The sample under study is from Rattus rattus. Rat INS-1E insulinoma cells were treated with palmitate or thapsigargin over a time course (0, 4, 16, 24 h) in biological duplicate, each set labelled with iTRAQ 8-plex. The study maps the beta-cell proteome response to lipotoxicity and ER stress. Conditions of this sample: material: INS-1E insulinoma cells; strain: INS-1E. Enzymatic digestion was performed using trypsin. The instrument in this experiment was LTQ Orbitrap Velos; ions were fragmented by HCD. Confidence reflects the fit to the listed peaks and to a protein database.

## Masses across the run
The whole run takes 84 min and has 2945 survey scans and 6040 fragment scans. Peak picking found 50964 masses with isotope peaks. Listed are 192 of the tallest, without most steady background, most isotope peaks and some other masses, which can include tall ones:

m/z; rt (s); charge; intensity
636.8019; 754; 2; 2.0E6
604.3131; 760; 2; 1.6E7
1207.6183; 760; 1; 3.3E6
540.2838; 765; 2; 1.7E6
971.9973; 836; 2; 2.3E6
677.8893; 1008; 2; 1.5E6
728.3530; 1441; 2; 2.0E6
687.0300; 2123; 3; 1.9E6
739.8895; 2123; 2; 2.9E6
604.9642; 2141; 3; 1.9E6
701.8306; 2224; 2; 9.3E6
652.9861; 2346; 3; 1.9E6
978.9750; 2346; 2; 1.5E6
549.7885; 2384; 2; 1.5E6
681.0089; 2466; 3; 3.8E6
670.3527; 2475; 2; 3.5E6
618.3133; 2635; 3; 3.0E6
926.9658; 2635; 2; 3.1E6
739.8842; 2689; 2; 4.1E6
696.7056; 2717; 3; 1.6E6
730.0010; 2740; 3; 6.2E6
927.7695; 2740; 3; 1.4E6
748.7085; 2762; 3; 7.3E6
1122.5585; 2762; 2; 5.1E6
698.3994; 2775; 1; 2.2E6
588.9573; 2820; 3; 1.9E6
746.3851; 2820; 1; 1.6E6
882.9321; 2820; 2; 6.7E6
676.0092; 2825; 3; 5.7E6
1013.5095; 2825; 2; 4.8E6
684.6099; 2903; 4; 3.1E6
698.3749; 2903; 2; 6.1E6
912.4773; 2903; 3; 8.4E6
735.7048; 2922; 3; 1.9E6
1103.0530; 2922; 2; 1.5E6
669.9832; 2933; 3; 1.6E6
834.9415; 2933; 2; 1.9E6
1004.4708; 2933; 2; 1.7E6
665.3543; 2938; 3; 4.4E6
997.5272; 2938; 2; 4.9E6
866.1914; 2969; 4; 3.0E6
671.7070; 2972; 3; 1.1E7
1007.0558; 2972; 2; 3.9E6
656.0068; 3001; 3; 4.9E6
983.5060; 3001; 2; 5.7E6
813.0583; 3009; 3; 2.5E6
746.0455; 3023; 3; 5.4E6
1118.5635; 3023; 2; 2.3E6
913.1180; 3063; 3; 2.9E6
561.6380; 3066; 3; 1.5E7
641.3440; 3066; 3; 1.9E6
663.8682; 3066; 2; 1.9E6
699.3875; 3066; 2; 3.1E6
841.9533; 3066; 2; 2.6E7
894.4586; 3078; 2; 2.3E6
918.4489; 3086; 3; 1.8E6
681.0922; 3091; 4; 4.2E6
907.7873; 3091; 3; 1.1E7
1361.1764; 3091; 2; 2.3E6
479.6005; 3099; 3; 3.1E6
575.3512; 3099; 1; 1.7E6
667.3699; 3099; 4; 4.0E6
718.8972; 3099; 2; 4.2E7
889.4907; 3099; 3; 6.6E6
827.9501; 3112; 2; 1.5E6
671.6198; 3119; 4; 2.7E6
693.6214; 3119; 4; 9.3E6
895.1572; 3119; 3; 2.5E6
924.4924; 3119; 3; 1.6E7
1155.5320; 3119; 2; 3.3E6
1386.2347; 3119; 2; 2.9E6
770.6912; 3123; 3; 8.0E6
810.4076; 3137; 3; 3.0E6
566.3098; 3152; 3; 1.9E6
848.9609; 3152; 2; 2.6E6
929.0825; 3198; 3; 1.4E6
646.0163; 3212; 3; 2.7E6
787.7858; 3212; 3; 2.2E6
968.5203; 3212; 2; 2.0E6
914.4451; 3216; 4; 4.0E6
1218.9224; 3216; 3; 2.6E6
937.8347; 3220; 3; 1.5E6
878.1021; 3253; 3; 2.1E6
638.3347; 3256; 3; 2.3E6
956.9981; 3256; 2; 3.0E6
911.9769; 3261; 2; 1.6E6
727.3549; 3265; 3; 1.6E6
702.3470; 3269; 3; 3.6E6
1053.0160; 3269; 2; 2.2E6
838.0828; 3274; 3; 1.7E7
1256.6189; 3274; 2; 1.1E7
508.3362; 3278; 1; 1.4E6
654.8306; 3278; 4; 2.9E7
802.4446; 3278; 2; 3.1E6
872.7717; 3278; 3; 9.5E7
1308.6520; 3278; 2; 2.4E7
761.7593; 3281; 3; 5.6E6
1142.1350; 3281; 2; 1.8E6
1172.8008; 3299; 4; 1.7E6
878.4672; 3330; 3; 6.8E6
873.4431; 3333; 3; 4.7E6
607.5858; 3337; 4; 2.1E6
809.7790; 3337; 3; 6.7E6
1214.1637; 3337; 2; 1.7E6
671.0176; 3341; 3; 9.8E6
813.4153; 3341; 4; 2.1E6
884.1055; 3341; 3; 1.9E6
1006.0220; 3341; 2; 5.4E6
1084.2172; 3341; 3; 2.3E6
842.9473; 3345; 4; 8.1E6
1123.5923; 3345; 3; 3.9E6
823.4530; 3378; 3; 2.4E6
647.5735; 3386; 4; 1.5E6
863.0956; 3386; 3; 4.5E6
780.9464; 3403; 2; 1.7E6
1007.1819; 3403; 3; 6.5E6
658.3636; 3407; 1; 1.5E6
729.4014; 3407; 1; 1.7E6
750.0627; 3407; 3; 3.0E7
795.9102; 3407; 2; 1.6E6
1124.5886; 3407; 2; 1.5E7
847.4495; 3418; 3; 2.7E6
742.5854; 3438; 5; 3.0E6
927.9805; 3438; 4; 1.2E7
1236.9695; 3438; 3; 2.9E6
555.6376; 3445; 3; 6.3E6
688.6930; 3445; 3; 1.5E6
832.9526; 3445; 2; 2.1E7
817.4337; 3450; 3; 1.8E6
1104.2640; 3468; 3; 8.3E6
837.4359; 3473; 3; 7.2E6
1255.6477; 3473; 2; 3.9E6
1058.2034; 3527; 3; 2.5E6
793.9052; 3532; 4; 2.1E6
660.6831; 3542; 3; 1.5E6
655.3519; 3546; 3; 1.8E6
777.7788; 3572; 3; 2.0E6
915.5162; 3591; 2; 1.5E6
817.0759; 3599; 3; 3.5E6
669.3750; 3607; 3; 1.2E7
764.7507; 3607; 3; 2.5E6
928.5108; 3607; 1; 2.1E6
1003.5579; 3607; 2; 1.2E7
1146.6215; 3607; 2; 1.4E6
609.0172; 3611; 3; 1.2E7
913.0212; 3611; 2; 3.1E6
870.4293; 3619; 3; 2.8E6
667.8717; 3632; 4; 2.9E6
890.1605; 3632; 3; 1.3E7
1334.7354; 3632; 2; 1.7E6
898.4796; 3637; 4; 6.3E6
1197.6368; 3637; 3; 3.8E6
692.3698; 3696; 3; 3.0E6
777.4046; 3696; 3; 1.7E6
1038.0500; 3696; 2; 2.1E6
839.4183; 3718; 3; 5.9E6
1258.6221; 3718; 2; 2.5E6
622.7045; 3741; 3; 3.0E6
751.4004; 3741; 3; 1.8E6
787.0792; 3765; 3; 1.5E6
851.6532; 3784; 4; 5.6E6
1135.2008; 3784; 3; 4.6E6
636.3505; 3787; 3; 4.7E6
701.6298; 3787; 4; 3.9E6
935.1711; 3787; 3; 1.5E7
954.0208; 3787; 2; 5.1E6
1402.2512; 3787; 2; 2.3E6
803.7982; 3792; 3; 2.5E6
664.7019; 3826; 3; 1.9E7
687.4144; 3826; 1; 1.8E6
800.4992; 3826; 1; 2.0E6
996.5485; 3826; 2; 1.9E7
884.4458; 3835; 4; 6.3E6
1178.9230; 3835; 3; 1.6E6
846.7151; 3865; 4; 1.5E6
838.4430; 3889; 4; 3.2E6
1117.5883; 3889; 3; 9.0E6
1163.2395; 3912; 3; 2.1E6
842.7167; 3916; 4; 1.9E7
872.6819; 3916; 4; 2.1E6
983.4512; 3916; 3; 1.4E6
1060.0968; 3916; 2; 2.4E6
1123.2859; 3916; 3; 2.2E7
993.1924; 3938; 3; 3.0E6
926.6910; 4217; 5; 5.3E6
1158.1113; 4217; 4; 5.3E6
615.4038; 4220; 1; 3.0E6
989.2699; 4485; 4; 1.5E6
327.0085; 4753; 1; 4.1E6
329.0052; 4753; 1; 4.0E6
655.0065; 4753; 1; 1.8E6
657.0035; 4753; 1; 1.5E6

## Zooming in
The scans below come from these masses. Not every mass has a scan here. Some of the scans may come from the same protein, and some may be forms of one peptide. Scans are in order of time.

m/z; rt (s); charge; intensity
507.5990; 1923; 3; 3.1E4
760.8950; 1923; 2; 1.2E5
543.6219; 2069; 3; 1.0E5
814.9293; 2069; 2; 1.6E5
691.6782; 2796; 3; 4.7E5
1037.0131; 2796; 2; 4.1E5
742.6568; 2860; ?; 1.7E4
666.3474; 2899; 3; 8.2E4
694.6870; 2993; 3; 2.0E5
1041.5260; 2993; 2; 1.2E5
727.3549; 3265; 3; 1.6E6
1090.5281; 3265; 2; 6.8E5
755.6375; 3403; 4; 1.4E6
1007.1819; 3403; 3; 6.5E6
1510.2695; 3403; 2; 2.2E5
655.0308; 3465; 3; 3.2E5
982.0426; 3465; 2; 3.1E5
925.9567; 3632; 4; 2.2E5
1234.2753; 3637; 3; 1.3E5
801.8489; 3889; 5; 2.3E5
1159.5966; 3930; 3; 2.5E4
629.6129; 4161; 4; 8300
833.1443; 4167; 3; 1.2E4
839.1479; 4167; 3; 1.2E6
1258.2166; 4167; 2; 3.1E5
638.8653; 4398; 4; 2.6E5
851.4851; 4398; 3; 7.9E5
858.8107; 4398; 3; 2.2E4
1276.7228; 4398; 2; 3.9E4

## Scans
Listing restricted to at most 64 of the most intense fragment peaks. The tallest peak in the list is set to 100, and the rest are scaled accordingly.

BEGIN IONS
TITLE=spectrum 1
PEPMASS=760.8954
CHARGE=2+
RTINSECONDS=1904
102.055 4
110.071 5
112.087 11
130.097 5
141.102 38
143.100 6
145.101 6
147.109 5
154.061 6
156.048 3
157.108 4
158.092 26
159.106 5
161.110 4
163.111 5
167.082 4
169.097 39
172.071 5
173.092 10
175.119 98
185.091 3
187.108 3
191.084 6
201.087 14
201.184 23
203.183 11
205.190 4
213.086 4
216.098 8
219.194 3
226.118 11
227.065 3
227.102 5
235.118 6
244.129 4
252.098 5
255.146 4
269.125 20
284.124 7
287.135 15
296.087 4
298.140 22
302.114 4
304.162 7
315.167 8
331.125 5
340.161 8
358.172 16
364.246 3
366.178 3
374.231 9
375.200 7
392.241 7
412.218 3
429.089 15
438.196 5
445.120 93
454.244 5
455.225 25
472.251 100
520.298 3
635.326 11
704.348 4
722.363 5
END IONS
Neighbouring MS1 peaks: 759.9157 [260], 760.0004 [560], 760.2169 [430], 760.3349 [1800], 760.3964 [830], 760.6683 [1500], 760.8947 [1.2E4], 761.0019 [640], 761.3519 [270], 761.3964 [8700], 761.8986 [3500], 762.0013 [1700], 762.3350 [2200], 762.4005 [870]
Sequences that fit:
  [iTRAQ8plex]-SQDSVLDPAER (prob. 0.99)
Assignments: Imm-E = 102.055, Imm-R-17 = 112.087, int(PA-28) = 141.102, y1-18 = 157.108, y1-17 = 158.092, int(PA) = 169.097, int(AE-28) = 173.092, y1 = 175.119, int(DP-28) = 185.091, int(SV) = 187.108, int(AE) = 201.087, int(DP) = 213.086, int(DPA) = 284.124, y2-17 = 287.135, int(PAE) = 298.140, y2 = 304.162, int(QDS) = 331.125, y3-17 = 358.172, a1 = 364.246, y3 = 375.200, b1 = 392.241, y4-18 = 454.244, y4-17 = 455.225, y4 = 472.251, b2 = 520.298, b3 = 635.326, b4-18 = 704.348, b4 = 722.363

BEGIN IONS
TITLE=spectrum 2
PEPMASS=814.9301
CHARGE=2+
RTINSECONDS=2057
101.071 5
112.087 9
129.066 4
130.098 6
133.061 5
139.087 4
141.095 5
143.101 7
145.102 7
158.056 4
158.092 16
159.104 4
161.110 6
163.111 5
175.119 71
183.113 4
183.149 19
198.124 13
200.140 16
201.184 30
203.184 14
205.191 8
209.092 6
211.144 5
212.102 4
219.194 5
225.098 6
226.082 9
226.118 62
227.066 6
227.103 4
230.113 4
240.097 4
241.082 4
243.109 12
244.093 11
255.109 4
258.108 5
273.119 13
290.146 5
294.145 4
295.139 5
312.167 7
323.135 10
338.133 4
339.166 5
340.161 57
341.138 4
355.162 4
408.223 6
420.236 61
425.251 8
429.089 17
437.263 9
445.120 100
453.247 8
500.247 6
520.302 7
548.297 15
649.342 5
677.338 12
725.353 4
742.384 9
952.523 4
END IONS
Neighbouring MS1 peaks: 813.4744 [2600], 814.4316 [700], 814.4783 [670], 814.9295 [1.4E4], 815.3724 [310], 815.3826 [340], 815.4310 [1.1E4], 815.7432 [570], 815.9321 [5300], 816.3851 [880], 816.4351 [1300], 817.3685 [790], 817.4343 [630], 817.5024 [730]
Sequences that fit:
  [iTRAQ8plex]-DQEPIPQNIDR (prob. 0.99)
Assignments: Imm-Q = 101.071, Imm-R-17 = 112.087, y1-17 = 158.092, y1 = 175.119, y2-17 = 273.119, y2 = 290.146, int(PQN) = 340.161, int(QEP) = 355.162, b1 = 420.236, int(IPQN) = 453.247, y4-17 = 500.247, a2 = 520.302, b2 = 548.297, a3 = 649.342, b3 = 677.338, y6-17 = 725.353, y6 = 742.384, y8 = 952.523

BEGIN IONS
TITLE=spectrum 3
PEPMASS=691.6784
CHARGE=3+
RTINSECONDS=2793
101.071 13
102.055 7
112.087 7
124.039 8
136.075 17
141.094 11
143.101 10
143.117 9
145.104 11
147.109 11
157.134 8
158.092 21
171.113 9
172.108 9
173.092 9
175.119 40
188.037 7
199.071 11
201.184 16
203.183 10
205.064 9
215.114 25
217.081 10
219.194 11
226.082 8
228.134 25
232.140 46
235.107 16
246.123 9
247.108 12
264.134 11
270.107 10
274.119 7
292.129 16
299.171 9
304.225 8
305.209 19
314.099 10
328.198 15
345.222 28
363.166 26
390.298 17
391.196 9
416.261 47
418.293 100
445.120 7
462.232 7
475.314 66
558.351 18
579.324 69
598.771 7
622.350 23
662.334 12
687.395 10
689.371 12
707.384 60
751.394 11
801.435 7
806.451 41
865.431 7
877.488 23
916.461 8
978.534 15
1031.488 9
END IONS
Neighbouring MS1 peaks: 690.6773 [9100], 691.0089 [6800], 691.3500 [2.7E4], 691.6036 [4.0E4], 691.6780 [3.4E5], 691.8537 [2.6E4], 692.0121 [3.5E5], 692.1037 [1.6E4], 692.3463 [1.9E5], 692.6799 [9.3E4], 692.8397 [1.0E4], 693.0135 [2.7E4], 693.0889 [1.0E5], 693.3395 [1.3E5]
Sequences that fit:
  [iTRAQ8plex]-LGM[Oxidation]ENDDTAVQYAIGR (prob. 0.99)
Assignments: Imm-Q = 101.071, Imm-E = 102.055, Imm-R-17 = 112.087, Imm-Y = 136.075, int(AV-28) = 143.117, y1-17 = 158.092, int(AV) = 171.113, int(TA) = 173.092, y1 = 175.119, int(DT-18) = 199.071, int(GM[Oxidation]) = 205.064, y2-17 = 215.114, int(DT) = 217.081, int(VQ) = 228.134, y2 = 232.140, int(YA) = 235.107, int(QY-28) = 264.134, int(QY) = 292.129, int(AVQ) = 299.171, intact tag = 305.209, y3-17 = 328.198, y3 = 345.222, int(QYA) = 363.166, a1 = 390.298, int(VQY) = 391.196, y4 = 416.261, b1 = 418.293, int(AVQY) = 462.232, b2 = 475.314, b3-64 = 558.351, y5 = 579.324, b3 = 622.350, b4-64 = 687.395, y6 = 707.384, b4 = 751.394, b5-64 = 801.435, y7 = 806.451, b5 = 865.431, y8 = 877.488, b6-64 = 916.461, y9 = 978.534, b7-64 = 1031.488

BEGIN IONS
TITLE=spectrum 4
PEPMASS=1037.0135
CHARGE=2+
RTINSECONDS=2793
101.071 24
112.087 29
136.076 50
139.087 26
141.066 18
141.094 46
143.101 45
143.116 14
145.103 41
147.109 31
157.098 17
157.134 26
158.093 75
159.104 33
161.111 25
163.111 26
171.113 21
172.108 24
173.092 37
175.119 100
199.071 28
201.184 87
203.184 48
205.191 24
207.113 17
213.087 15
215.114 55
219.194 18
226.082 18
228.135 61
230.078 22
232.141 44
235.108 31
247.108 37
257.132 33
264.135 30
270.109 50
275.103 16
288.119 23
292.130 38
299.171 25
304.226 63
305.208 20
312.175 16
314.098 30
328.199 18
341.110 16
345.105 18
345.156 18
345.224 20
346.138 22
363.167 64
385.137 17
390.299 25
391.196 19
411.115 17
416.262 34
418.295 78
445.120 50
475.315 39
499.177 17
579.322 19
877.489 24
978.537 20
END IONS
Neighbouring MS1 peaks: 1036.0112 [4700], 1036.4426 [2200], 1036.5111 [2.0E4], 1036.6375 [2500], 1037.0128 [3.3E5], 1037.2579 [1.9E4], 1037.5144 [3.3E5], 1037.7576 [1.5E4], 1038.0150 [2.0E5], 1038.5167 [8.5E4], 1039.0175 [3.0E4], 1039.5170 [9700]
Same neutral mass as scan 3, at another charge and at about the same time. Recurring here: scan 3's b2, y1, y2, y3, y4, y5, y8 and y9.
Sequences that fit:
  [iTRAQ8plex]-LGM[Oxidation]ENDDTAVQYAIGR (prob. 0.99)
Assignments: Imm-Q = 101.071, Imm-R-17 = 112.087, Imm-Y = 136.076, y1-17 = 158.093, y1 = 175.119, y2-17 = 215.114, y2 = 232.141, int(DTA-18) = 270.109, int(DTA) = 288.119, int(AVQ) = 299.171, intact tag = 305.208, y3-17 = 328.199, int(NDD) = 345.105, y3 = 345.224, int(QYA) = 363.167, a1 = 390.299, int(VQY) = 391.196, y4 = 416.262, b1 = 418.295, b2 = 475.315, y5 = 579.322, y8 = 877.489, y9 = 978.537

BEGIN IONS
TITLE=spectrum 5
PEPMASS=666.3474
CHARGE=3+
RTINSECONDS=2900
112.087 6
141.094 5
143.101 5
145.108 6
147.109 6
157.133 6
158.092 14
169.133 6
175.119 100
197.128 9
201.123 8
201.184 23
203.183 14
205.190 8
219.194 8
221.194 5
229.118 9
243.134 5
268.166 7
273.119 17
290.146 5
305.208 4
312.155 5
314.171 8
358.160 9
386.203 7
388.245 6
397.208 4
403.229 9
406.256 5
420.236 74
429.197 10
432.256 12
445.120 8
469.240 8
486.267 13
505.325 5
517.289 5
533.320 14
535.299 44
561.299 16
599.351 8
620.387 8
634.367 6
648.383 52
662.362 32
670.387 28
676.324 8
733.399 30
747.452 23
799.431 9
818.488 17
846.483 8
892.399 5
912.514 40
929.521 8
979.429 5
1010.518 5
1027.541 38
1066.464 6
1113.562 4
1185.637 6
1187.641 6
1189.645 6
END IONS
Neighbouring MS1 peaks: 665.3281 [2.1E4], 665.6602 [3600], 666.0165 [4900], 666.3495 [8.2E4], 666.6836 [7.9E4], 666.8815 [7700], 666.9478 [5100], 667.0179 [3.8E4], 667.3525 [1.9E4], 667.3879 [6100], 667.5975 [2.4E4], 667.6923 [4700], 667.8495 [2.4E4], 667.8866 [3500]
Sequences that fit:
  [iTRAQ8plex]-TELVAISSSEDEGSLR (prob. 0.99)
Assignments: Imm-R-17 = 112.087, y1-17 = 158.092, y1 = 175.119, intact tag = 305.208, b1 = 406.256, y4 = 432.256, b2-18 = 517.289, b2 = 535.299, y5 = 561.299, a3 = 620.387, b3 = 648.383, y6 = 676.324, b4 = 747.452, b5 = 818.488, y8 = 892.399, y9 = 979.429, y10 = 1066.464

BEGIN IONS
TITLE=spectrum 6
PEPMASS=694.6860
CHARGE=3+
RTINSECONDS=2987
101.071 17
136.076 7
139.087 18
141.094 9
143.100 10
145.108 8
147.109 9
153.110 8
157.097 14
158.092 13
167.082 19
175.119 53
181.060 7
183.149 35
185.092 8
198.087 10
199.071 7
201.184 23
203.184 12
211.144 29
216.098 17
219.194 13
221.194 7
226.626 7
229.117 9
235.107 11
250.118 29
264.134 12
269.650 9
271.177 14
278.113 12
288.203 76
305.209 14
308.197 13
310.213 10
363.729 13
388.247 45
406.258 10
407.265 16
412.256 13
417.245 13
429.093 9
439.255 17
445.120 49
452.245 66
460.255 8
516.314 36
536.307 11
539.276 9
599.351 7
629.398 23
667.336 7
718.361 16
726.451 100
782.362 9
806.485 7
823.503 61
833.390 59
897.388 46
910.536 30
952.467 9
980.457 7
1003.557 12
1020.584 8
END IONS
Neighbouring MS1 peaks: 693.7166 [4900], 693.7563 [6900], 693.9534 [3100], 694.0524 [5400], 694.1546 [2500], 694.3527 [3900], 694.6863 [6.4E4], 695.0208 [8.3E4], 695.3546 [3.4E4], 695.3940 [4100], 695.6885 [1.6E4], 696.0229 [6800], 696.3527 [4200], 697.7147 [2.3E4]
Sequences that fit:
  [iTRAQ8plex]-M[Oxidation]SQDDFQSPPIVELR (prob. 0.99)
Assignments: Imm-Q = 101.071, int(SP-28) = 157.097, y1-17 = 158.092, int(SP-18) = 167.082, y1 = 175.119, int(PI-28) = 183.149, int(SP) = 185.092, int(SQ-18) = 198.087, int(PI) = 211.144, int(SQ) = 216.098, int(VE) = 229.117, y2-17 = 271.177, y2 = 288.203, intact tag = 305.209, int(PPI) = 308.197, int(PIV) = 310.213, y6^2 = 363.729, int(PPIV) = 407.265, y7^2 = 412.256, y3 = 417.245, int(PIVE) = 439.255, b1 = 452.245, y4 = 516.314, int(PPIVE) = 536.307, b2 = 539.276, y5 = 629.398, b3 = 667.336, b4-64 = 718.361, y6 = 726.451, b4 = 782.362, y7 = 823.503, b5-64 = 833.390, b5 = 897.388, y8 = 910.536, b6-64 = 980.457, y9-18 = 1020.584

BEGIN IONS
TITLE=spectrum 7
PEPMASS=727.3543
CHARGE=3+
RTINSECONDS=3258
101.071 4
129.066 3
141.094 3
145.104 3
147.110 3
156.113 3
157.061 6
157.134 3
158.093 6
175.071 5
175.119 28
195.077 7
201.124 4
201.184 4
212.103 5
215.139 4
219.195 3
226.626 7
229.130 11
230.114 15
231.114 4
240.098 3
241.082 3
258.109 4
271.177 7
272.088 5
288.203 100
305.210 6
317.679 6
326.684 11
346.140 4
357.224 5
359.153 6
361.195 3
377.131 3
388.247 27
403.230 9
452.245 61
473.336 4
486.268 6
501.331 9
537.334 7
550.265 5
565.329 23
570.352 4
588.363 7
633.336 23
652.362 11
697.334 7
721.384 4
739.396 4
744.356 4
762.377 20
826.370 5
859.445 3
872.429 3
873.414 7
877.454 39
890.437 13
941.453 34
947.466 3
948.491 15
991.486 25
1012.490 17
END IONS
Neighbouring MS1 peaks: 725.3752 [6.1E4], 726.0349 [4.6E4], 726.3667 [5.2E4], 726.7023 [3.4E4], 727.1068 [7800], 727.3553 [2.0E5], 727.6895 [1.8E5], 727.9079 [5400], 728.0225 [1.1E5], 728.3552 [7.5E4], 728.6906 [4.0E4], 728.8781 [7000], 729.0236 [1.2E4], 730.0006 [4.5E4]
Sequences that fit:
  [iTRAQ8plex]-M[Oxidation]ISSSDAITQEFM[Oxidation]DLR (prob. 0.99)
Assignments: Imm-Q = 101.071, int(SS-18) = 157.061, y1-17 = 158.093, int(SS) = 175.071, y1 = 175.119, int(IS) = 201.124, int(TQ-18) = 212.103, int(IT) = 215.139, int(TQ) = 230.114, int(TQ) isotope = 231.114, int(QE-18) = 240.098, int(QE) = 258.109, y2-17 = 271.177, y2 = 288.203, intact tag = 305.210, int(TQE) = 359.153, int(SSSD) = 377.131, y3 = 403.230, b1 = 452.245, y4-64 = 486.268, b2-64 = 501.331, a2 = 537.334, y4 = 550.265, b2 = 565.329, b3-64 = 588.363, y5-64 = 633.336, b3 = 652.362, y5 = 697.334, b4-18 = 721.384, b4 = 739.396, y6-64 = 762.377, y6 = 826.370, b6-64 = 877.454, y7-64 = 890.437, b6 = 941.453, b7-64 = 948.491, y8-64 = 991.486, b7 = 1012.490

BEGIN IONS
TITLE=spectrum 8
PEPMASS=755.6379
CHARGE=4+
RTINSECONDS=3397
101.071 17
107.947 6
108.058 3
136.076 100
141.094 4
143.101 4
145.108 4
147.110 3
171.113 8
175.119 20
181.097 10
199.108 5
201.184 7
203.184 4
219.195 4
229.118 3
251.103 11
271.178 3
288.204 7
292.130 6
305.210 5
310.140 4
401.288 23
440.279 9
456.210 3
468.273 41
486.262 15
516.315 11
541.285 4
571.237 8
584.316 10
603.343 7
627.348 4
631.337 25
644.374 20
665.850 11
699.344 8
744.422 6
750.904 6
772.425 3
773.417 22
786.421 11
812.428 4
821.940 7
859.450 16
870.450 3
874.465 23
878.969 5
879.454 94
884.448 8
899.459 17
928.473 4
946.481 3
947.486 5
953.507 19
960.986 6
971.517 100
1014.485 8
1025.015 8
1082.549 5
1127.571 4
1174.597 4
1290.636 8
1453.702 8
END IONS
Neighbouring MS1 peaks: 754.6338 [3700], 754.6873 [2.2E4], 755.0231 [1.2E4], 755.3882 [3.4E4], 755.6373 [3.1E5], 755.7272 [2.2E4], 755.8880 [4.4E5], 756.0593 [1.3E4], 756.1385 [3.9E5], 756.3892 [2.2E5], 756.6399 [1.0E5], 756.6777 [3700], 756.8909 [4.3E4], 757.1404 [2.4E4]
Sequences that fit:
  [iTRAQ8plex]-YYLDSLDRIGAADYQPTEQDILR (prob. 0.99)
Assignments: Imm-Q = 101.071, Imm-Y = 136.076, int(IG) = 171.113, y1 = 175.119, int(PT-18) = 181.097, int(PT) = 199.108, int(LD) = 229.118, y2-17 = 271.178, y2 = 288.204, int(YQ) = 292.130, intact tag = 305.210, y3 = 401.288, a1 = 440.279, int(QPTE) = 456.210, b1 = 468.273, y8^2 = 486.262, y4 = 516.315, y9-18^2 = 541.285, int(PTEQD) = 571.237, a2 = 603.343, y5-17 = 627.348, b2 = 631.337, y5 = 644.374, b8^2 = 665.850, b3 = 744.422, b10^2 = 750.904, y6 = 773.417, b11^2 = 786.421, b12^2 = 821.940, b4 = 859.450, b13-18^2 = 870.450, y7 = 874.465, b13^2 = 879.454, b5-18 = 928.473, b5 = 946.481, y8-18 = 953.507, b14^2 = 960.986, y8 = 971.517, b15^2 = 1025.015, y9-17 = 1082.549, b7 = 1174.597

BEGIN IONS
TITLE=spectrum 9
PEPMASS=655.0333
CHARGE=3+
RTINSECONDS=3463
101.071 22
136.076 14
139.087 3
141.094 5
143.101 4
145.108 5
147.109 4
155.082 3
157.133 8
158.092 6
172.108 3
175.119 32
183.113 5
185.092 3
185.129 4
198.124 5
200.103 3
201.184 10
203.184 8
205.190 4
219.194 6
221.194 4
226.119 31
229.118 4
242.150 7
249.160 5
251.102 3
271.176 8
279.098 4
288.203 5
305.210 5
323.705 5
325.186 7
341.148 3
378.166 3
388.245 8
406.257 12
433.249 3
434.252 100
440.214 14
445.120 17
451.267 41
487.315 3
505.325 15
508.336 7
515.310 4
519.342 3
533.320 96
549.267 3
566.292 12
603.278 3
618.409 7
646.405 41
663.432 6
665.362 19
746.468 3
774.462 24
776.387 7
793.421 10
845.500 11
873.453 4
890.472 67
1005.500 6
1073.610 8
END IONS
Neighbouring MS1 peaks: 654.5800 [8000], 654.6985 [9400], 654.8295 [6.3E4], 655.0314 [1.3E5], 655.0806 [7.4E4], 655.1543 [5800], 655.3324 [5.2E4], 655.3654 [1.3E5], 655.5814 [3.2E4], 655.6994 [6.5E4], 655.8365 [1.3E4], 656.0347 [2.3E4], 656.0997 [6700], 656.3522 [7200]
Sequences that fit:
  [iTRAQ8plex]-EVLQALDPQVDYLR (prob. 0.99)
Assignments: Imm-Q = 101.071, Imm-Y = 136.076, int(AL-28) = 157.133, y1-17 = 158.092, int(QA-28) = 172.108, y1 = 175.119, int(AL) = 185.129, int(PQ-28) = 198.124, int(QA) = 200.103, int(PQ) = 226.119, int(LD) = 229.118, int(LQ) = 242.150, int(DY-28) = 251.102, y2-17 = 271.176, int(DY) = 279.098, y2 = 288.203, intact tag = 305.210, int(PQV) = 325.186, int(DPQ) = 341.148, int(VDY) = 378.166, a1 = 406.257, y3-18 = 433.249, b1 = 434.252, int(DPQV) = 440.214, y3 = 451.267, a2 = 505.325, b2-18 = 515.310, b2 = 533.320, y4-17 = 549.267, y4 = 566.292, int(PQVDY) = 603.278, a3 = 618.409, b3 = 646.405, y5 = 665.362, a4 = 746.468, b4 = 774.462, y6-17 = 776.387, y6 = 793.421, b5 = 845.500, y7-17 = 873.453, y7 = 890.472, y8 = 1005.500, b7 = 1073.610

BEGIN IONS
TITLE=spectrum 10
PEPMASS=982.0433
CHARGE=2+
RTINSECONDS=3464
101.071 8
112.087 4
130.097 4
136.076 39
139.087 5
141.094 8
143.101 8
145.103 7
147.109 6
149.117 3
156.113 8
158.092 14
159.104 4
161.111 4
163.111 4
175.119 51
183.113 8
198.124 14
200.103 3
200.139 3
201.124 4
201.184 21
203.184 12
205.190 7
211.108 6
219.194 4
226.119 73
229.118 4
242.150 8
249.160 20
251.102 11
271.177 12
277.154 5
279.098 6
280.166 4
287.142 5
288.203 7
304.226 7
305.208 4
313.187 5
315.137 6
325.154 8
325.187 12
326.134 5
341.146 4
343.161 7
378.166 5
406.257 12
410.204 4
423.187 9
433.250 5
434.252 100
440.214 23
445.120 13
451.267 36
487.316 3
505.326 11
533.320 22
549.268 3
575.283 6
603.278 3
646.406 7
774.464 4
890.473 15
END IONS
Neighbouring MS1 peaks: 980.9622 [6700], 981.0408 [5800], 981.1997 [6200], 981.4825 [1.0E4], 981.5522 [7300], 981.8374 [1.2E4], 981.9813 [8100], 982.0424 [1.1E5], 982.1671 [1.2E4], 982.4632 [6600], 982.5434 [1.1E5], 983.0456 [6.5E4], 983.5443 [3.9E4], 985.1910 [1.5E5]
Same neutral mass as scan 9, in a different charge state and at about the same time. Shared peaks include that scan's b1, b2, b3, b4, y1, y2, y3 and y7.
Sequences that fit:
  [iTRAQ8plex]-EVLQALDPQVDYLR (prob. 0.99)
Assignments: Imm-Q = 101.071, Imm-R-17 = 112.087, Imm-Y = 136.076, y1-17 = 158.092, y1 = 175.119, int(PQ-28) = 198.124, int(QA) = 200.103, int(LD-28) = 201.124, int(PQ) = 226.119, int(LD) = 229.118, int(LQ) = 242.150, int(YL-28) = 249.160, int(DY-28) = 251.102, y2-17 = 271.177, int(YL) = 277.154, int(DY) = 279.098, y2 = 288.203, intact tag = 305.208, int(LQA) = 313.187, int(PQV) = 325.187, int(DPQ) = 341.146, int(QVD) = 343.161, int(VDY) = 378.166, a1 = 406.257, y3-18 = 433.250, b1 = 434.252, int(DPQV) = 440.214, y3 = 451.267, a2 = 505.326, b2 = 533.320, y4-17 = 549.268, int(PQVDY) = 603.278, b3 = 646.406, b4 = 774.464, y7 = 890.473

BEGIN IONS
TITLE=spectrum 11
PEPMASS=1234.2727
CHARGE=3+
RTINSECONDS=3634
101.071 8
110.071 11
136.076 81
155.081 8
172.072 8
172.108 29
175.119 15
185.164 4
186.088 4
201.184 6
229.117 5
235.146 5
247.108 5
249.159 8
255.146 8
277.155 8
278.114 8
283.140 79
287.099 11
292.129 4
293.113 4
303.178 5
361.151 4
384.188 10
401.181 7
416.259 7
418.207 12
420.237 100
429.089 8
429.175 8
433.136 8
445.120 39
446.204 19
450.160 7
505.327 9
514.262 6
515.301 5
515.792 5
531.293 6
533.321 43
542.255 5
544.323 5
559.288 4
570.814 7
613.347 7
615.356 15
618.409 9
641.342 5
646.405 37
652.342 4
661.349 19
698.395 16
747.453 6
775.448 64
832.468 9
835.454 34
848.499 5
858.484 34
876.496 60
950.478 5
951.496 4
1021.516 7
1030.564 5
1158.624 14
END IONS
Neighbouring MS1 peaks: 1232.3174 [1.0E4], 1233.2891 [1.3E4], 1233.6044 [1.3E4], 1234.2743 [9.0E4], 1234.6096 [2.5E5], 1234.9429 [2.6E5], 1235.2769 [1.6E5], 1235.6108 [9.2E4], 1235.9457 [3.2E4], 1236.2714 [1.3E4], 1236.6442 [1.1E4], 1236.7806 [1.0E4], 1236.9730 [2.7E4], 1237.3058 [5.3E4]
Sequences that fit:
  [iTRAQ8plex]-DLLETPGQYLVYNGDLVEYEADHM[Oxidation]AQLQR (prob. 0.90)
Assignments: Imm-Q = 101.071, Imm-H = 110.071, Imm-Y = 136.076, int(PG) = 155.081, int(NG) = 172.072, y1 = 175.119, int(GQ) = 186.088, int(DL) = 229.117, int(YL-28) = 249.159, int(YL) = 277.155, int(YN) = 278.114, int(PGQ) = 283.140, int(NGD) = 287.099, int(QY) = 292.129, int(EY) = 293.113, y2 = 303.178, int(TPGQ) = 384.188, y3 = 416.259, b1 = 420.237, int(PGQY) = 446.204, int(YNGD) = 450.160, a2 = 505.327, b2 = 533.321, y4 = 544.323, int(PGQYL) = 559.288, y5 = 615.356, a3 = 618.409, b3 = 646.405, y6-64 = 698.395, a4 = 747.453, b4 = 775.448, y7-64 = 835.454, a5 = 848.499, b5-18 = 858.484, b5 = 876.496, y8-64 = 950.478, y8-64 isotope = 951.496, y9-64 = 1021.516, b7 = 1030.564, b8 = 1158.624

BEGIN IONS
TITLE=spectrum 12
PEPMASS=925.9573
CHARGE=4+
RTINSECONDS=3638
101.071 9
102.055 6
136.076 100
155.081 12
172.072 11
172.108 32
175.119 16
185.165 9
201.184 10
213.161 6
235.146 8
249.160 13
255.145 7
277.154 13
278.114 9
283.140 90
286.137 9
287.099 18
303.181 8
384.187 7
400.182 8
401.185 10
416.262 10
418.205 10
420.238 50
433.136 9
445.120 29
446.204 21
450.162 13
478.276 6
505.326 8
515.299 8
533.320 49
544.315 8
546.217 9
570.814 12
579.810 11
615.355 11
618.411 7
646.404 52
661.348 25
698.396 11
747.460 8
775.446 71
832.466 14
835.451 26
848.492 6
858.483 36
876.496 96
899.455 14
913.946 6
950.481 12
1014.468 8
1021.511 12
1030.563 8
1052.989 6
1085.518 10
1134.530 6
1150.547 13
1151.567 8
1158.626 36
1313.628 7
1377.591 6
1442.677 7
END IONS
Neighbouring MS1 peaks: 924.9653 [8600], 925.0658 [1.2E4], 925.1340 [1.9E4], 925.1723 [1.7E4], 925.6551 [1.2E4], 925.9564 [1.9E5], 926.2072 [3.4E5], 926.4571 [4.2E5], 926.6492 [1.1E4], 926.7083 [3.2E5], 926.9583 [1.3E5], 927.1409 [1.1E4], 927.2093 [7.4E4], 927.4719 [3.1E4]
Same neutral mass as scan 11, in a different charge state and at about the same time. The peaks in common include that scan's b5, b7, b8, y1, y2, y3, y4 and y5.
Sequences that fit:
  [iTRAQ8plex]-DLLETPGQYLVYNGDLVEYEADHM[Oxidation]AQLQR (prob. 0.99)
Assignments: Imm-Q = 101.071, Imm-E = 102.055, Imm-Y = 136.076, int(PG) = 155.081, int(NG) = 172.072, y1 = 175.119, int(LV-28) = 185.165, int(LV) = 213.161, int(YL-28) = 249.160, int(YL) = 277.154, int(YN) = 278.114, int(PGQ) = 283.140, int(GDL) = 286.137, int(NGD) = 287.099, y2 = 303.181, int(TPGQ) = 384.187, int(NGDL) = 400.182, y3 = 416.262, b1 = 420.238, int(PGQY) = 446.204, int(YNGD) = 450.162, a2 = 505.326, b2-18 = 515.299, b2 = 533.320, y4 = 544.315, y5 = 615.355, a3 = 618.411, b3 = 646.404, y6-64 = 698.396, a4 = 747.460, b4 = 775.446, y7-64 = 835.451, a5 = 848.492, b5-18 = 858.483, b5 = 876.496, y7 = 899.455, y8-64 = 950.481, y8 = 1014.468, y9-64 = 1021.511, b7 = 1030.563, y9 = 1085.518, y10-64 = 1150.547, y10-64 isotope = 1151.567, b8 = 1158.626, y11-64 = 1313.628, y11 = 1377.591, y12-64 = 1442.677

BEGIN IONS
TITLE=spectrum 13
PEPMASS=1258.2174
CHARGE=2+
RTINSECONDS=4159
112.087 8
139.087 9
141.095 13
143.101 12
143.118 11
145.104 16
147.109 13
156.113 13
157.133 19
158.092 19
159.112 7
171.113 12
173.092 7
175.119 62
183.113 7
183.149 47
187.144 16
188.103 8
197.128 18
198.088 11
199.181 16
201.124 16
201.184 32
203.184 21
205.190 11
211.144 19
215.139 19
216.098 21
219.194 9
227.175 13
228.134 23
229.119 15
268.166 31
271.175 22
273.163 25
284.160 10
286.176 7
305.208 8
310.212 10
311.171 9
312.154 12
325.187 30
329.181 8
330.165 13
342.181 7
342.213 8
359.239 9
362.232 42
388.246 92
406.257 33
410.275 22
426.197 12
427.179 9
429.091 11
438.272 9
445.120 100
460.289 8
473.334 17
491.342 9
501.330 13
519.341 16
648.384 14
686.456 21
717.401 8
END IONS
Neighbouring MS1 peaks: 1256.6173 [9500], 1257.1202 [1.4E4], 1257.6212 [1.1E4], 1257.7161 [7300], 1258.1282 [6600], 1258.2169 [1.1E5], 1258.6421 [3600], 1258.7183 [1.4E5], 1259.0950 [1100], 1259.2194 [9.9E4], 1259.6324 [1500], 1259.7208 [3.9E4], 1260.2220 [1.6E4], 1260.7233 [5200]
Sequences that fit:
  [iTRAQ8plex]-TLESVDPLGGLNTIDILTAIR (prob. 0.90)
Assignments: Imm-R-17 = 112.087, y1-17 = 158.092, y1 = 175.119, int(LGG) = 228.134, int(PLG) = 268.166, y2-17 = 271.175, int(LTA) = 286.176, intact tag = 305.208, int(LNT-18) = 311.171, int(VDP) = 312.154, int(PLGG) = 325.187, int(LNT) = 329.181, int(LES) = 330.165, int(GGLN) = 342.181, y3-17 = 342.213, y3 = 359.239, b1 = 406.257, int(PLGGL) = 438.272, y4 = 460.289, a2 = 491.342, b2-18 = 501.330, b2 = 519.341, b3 = 648.384, y6 = 686.456, b4-18 = 717.401

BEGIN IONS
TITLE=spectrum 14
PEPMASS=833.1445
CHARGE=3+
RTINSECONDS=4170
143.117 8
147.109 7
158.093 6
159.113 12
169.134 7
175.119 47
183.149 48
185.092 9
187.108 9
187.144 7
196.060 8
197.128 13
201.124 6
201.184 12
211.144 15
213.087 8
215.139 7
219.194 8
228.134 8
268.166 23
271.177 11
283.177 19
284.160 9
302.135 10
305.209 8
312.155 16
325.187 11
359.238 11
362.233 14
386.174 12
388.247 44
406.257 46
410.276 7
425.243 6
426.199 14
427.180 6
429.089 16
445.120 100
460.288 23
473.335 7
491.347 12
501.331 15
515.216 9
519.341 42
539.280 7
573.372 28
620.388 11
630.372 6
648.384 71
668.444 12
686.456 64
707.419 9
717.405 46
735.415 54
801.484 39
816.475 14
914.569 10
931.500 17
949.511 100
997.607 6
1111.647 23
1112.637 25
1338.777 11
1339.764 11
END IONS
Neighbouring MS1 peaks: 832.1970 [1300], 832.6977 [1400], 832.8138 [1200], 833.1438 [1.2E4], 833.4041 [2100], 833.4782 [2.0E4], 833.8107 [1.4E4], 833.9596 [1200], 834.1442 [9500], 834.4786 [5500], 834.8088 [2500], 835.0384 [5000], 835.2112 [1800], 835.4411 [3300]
Sequences that fit: no confident match

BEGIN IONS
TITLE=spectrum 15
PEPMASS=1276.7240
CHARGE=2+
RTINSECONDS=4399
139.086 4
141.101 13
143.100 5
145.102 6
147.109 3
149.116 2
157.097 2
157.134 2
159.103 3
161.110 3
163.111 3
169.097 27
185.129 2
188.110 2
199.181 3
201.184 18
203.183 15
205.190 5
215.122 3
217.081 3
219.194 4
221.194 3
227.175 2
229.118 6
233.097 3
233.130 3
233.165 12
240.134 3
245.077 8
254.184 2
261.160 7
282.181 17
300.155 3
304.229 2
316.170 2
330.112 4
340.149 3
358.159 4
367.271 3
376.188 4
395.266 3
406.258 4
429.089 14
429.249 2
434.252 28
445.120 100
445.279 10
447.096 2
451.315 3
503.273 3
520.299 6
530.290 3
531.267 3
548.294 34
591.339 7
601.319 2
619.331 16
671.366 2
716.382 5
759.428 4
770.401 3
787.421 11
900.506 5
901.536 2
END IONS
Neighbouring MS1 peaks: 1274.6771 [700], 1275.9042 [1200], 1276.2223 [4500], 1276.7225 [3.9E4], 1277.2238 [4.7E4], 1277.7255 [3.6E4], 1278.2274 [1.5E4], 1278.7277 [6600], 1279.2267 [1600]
Sequences that fit:
  [iTRAQ8plex]-ENAPAIIFIDEIDAIATK[iTRAQ8plex] (prob. 0.90)
Assignments: int(APA) = 240.134, int(PAI) = 282.181, int(IDA) = 300.155, int(IDE-18) = 340.149, int(IDE) = 358.159, int(FID) = 376.188, int(PAII) = 395.266, a1 = 406.258, b1 = 434.252, int(AIIF) = 445.279, y1 = 451.315, a2 = 520.299, b2-18 = 530.290, b2-17 = 531.267, b2 = 548.294, a3 = 591.339, b3-18 = 601.319, b3 = 619.331, b4 = 716.382, a5 = 759.428, b5-17 = 770.401, b5 = 787.421, b6 = 900.506

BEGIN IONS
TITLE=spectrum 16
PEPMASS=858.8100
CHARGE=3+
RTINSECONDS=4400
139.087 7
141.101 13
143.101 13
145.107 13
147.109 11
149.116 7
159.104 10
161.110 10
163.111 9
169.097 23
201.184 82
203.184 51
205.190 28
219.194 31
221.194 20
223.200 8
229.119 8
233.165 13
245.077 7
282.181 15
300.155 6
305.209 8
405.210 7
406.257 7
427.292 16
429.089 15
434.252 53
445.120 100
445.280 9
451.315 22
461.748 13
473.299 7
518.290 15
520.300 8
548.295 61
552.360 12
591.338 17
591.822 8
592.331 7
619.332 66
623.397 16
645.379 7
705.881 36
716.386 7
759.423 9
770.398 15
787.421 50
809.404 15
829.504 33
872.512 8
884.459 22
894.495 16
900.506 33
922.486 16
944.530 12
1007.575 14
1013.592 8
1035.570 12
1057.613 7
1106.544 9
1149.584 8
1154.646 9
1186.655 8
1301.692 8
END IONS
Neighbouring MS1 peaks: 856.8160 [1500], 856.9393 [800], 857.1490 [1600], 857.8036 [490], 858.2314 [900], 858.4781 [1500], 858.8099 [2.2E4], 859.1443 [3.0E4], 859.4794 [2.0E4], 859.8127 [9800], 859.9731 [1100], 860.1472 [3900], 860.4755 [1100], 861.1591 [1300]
Sequences that fit: not identified

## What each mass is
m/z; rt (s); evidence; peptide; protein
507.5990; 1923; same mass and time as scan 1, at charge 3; [iTRAQ8plex]-SQDSVLDPAER; Macf1
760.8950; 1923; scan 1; [iTRAQ8plex]-SQDSVLDPAER; Macf1
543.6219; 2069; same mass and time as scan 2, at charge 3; [iTRAQ8plex]-DQEPIPQNIDR; Macf1
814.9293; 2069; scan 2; [iTRAQ8plex]-DQEPIPQNIDR; Macf1
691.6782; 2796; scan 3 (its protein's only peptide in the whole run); [iTRAQ8plex]-LGM[Oxidation]ENDDTAVQYAIGR; Cstf1 (rests on one peptide)
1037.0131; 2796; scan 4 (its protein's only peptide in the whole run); [iTRAQ8plex]-LGM[Oxidation]ENDDTAVQYAIGR; Cstf1 (rests on one peptide)
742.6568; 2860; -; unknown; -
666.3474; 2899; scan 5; [iTRAQ8plex]-TELVAISSSEDEGSLR; Macf1
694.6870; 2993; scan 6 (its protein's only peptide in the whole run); [iTRAQ8plex]-M[Oxidation]SQDDFQSPPIVELR; Elmo2 (rests on one peptide)
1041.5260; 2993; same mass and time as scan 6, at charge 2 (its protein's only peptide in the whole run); [iTRAQ8plex]-M[Oxidation]SQDDFQSPPIVELR; Elmo2 (rests on one peptide)
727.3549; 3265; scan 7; [iTRAQ8plex]-M[Oxidation]ISSSDAITQEFM[Oxidation]DLR; Macf1
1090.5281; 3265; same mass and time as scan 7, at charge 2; [iTRAQ8plex]-M[Oxidation]ISSSDAITQEFM[Oxidation]DLR; Macf1
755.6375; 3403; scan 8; [iTRAQ8plex]-YYLDSLDRIGAADYQPTEQDILR; Gnao1
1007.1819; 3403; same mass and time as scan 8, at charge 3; [iTRAQ8plex]-YYLDSLDRIGAADYQPTEQDILR; Gnao1
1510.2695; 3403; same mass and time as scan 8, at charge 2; [iTRAQ8plex]-YYLDSLDRIGAADYQPTEQDILR; Gnao1
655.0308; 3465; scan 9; [iTRAQ8plex]-EVLQALDPQVDYLR; Macf1
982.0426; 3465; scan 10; [iTRAQ8plex]-EVLQALDPQVDYLR; Macf1
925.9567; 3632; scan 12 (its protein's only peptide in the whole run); [iTRAQ8plex]-DLLETPGQYLVYNGDLVEYEADHM[Oxidation]AQLQR; Exoc8 (rests on one peptide)
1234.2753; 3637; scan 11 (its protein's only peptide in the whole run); [iTRAQ8plex]-DLLETPGQYLVYNGDLVEYEADHM[Oxidation]AQLQR; Exoc8 (rests on one peptide)
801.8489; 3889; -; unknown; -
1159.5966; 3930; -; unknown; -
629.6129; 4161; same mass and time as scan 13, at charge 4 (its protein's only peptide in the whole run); [iTRAQ8plex]-TLESVDPLGGLNTIDILTAIR; Dnm1l (rests on one peptide)
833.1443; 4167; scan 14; unknown; -
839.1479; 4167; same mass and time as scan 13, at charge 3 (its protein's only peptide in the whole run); [iTRAQ8plex]-TLESVDPLGGLNTIDILTAIR; Dnm1l (rests on one peptide)
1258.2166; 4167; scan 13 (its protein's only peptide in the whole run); [iTRAQ8plex]-TLESVDPLGGLNTIDILTAIR; Dnm1l (rests on one peptide)
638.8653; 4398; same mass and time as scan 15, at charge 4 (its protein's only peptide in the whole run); [iTRAQ8plex]-ENAPAIIFIDEIDAIATK[iTRAQ8plex]; Psmc4 (rests on one peptide)
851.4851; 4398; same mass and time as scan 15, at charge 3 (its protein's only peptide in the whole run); [iTRAQ8plex]-ENAPAIIFIDEIDAIATK[iTRAQ8plex]; Psmc4 (rests on one peptide)
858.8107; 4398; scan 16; unknown; -
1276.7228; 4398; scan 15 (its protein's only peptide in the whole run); [iTRAQ8plex]-ENAPAIIFIDEIDAIATK[iTRAQ8plex]; Psmc4 (rests on one peptide)

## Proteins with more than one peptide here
- Scans 1, 2, 5, 7, 9 and 10: 5 peptides of Microtubule-actin cross-linking factor 1 (Macf1, D3ZHV2, Rattus norvegicus). These scans cover residues 57-67, 572-587, 1374-1389, 2995-3008 and 4947-4957 of its 5430 residues.